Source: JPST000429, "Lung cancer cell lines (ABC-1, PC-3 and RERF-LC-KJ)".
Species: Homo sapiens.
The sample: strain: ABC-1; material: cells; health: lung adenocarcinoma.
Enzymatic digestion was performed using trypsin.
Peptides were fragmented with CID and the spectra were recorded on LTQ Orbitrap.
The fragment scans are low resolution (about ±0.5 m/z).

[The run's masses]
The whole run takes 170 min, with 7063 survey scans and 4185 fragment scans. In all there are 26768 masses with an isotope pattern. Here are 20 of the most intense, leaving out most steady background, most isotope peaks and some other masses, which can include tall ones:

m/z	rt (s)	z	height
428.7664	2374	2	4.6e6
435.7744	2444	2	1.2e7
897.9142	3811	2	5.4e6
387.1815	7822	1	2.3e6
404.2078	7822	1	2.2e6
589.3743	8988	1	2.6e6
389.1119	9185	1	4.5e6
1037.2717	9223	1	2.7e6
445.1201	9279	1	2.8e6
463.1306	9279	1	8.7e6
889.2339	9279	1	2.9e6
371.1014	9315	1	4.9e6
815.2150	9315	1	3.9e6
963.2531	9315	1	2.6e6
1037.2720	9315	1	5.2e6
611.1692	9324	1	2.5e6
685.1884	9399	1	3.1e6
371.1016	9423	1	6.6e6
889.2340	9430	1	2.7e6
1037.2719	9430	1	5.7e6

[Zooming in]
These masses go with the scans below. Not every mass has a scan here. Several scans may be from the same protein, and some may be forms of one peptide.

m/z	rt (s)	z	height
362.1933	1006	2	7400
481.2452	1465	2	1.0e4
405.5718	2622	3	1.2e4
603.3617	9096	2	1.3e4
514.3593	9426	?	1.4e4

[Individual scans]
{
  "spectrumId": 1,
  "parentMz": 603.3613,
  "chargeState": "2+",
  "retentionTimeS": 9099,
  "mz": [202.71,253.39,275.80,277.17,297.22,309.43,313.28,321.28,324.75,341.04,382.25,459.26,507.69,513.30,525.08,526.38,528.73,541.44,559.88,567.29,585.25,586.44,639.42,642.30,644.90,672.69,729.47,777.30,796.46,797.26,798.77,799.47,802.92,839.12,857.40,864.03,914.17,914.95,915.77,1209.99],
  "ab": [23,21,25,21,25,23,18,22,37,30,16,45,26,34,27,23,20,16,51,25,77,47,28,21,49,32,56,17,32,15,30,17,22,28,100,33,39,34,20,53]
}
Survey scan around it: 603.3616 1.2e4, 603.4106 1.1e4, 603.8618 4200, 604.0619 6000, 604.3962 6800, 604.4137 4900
What each peak is: none
Match: unassigned

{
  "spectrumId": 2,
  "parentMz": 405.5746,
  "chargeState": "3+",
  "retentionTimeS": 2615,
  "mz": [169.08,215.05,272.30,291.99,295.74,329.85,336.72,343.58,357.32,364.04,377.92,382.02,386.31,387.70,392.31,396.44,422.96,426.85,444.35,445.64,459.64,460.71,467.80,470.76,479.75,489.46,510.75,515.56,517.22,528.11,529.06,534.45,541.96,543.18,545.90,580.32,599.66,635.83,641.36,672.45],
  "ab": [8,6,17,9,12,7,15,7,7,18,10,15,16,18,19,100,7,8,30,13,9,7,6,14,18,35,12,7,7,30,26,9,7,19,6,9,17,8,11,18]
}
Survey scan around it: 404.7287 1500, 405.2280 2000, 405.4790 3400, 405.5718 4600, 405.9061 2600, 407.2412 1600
What each peak is: 272.30 (y5^2), 329.85 (y6^2), 336.72 (b6^2), 357.32 (y3), 386.31 (b7^2), 444.35 (y4), 672.45 (b6)
Match: LKTDVDVSLPK
Est. probability: 0.30
Not ruled out: WIGSVDILRR, probability 0.05
The fragments do not clearly separate these candidates.

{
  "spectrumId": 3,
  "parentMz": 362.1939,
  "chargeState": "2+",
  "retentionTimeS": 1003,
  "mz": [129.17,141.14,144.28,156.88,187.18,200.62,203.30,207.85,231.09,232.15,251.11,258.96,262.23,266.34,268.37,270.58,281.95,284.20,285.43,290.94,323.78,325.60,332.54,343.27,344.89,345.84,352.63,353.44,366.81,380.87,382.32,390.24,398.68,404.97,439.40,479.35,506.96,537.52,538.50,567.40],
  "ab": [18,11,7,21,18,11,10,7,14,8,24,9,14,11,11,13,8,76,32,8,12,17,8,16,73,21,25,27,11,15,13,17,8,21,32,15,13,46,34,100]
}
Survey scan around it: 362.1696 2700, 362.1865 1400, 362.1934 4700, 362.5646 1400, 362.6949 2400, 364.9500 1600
What each peak is: none
Match: not identified

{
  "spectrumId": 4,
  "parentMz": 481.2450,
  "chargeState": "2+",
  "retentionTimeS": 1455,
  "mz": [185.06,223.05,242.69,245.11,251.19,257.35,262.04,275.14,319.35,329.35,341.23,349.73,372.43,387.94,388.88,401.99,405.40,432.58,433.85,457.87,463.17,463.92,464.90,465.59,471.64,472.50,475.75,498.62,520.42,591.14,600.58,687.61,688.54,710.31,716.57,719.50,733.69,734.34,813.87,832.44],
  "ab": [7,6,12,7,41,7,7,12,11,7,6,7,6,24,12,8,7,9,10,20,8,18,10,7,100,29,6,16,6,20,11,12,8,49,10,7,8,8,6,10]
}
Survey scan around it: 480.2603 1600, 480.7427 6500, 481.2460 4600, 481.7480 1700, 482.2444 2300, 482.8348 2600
What each peak is: 257.35 (y2-H2O), 275.14 (y2), 600.58 (b5), 687.61 (b6), 719.50 (y6), 832.44 (y7)
Match: ELLDESQK
Est. probability: 0.55
Protein: 3'-5' exoribonuclease HELZ2 (HELZ2, Q9BYK8), if the peptide is right

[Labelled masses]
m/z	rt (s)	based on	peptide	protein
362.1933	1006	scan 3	not assigned	-
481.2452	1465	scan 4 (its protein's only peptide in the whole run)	ELLDESQK (uncertain)	HELZ2, if the peptide is right (rests on one peptide)
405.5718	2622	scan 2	LKTDVDVSLPK (only a guess)	-
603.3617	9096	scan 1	not assigned	-
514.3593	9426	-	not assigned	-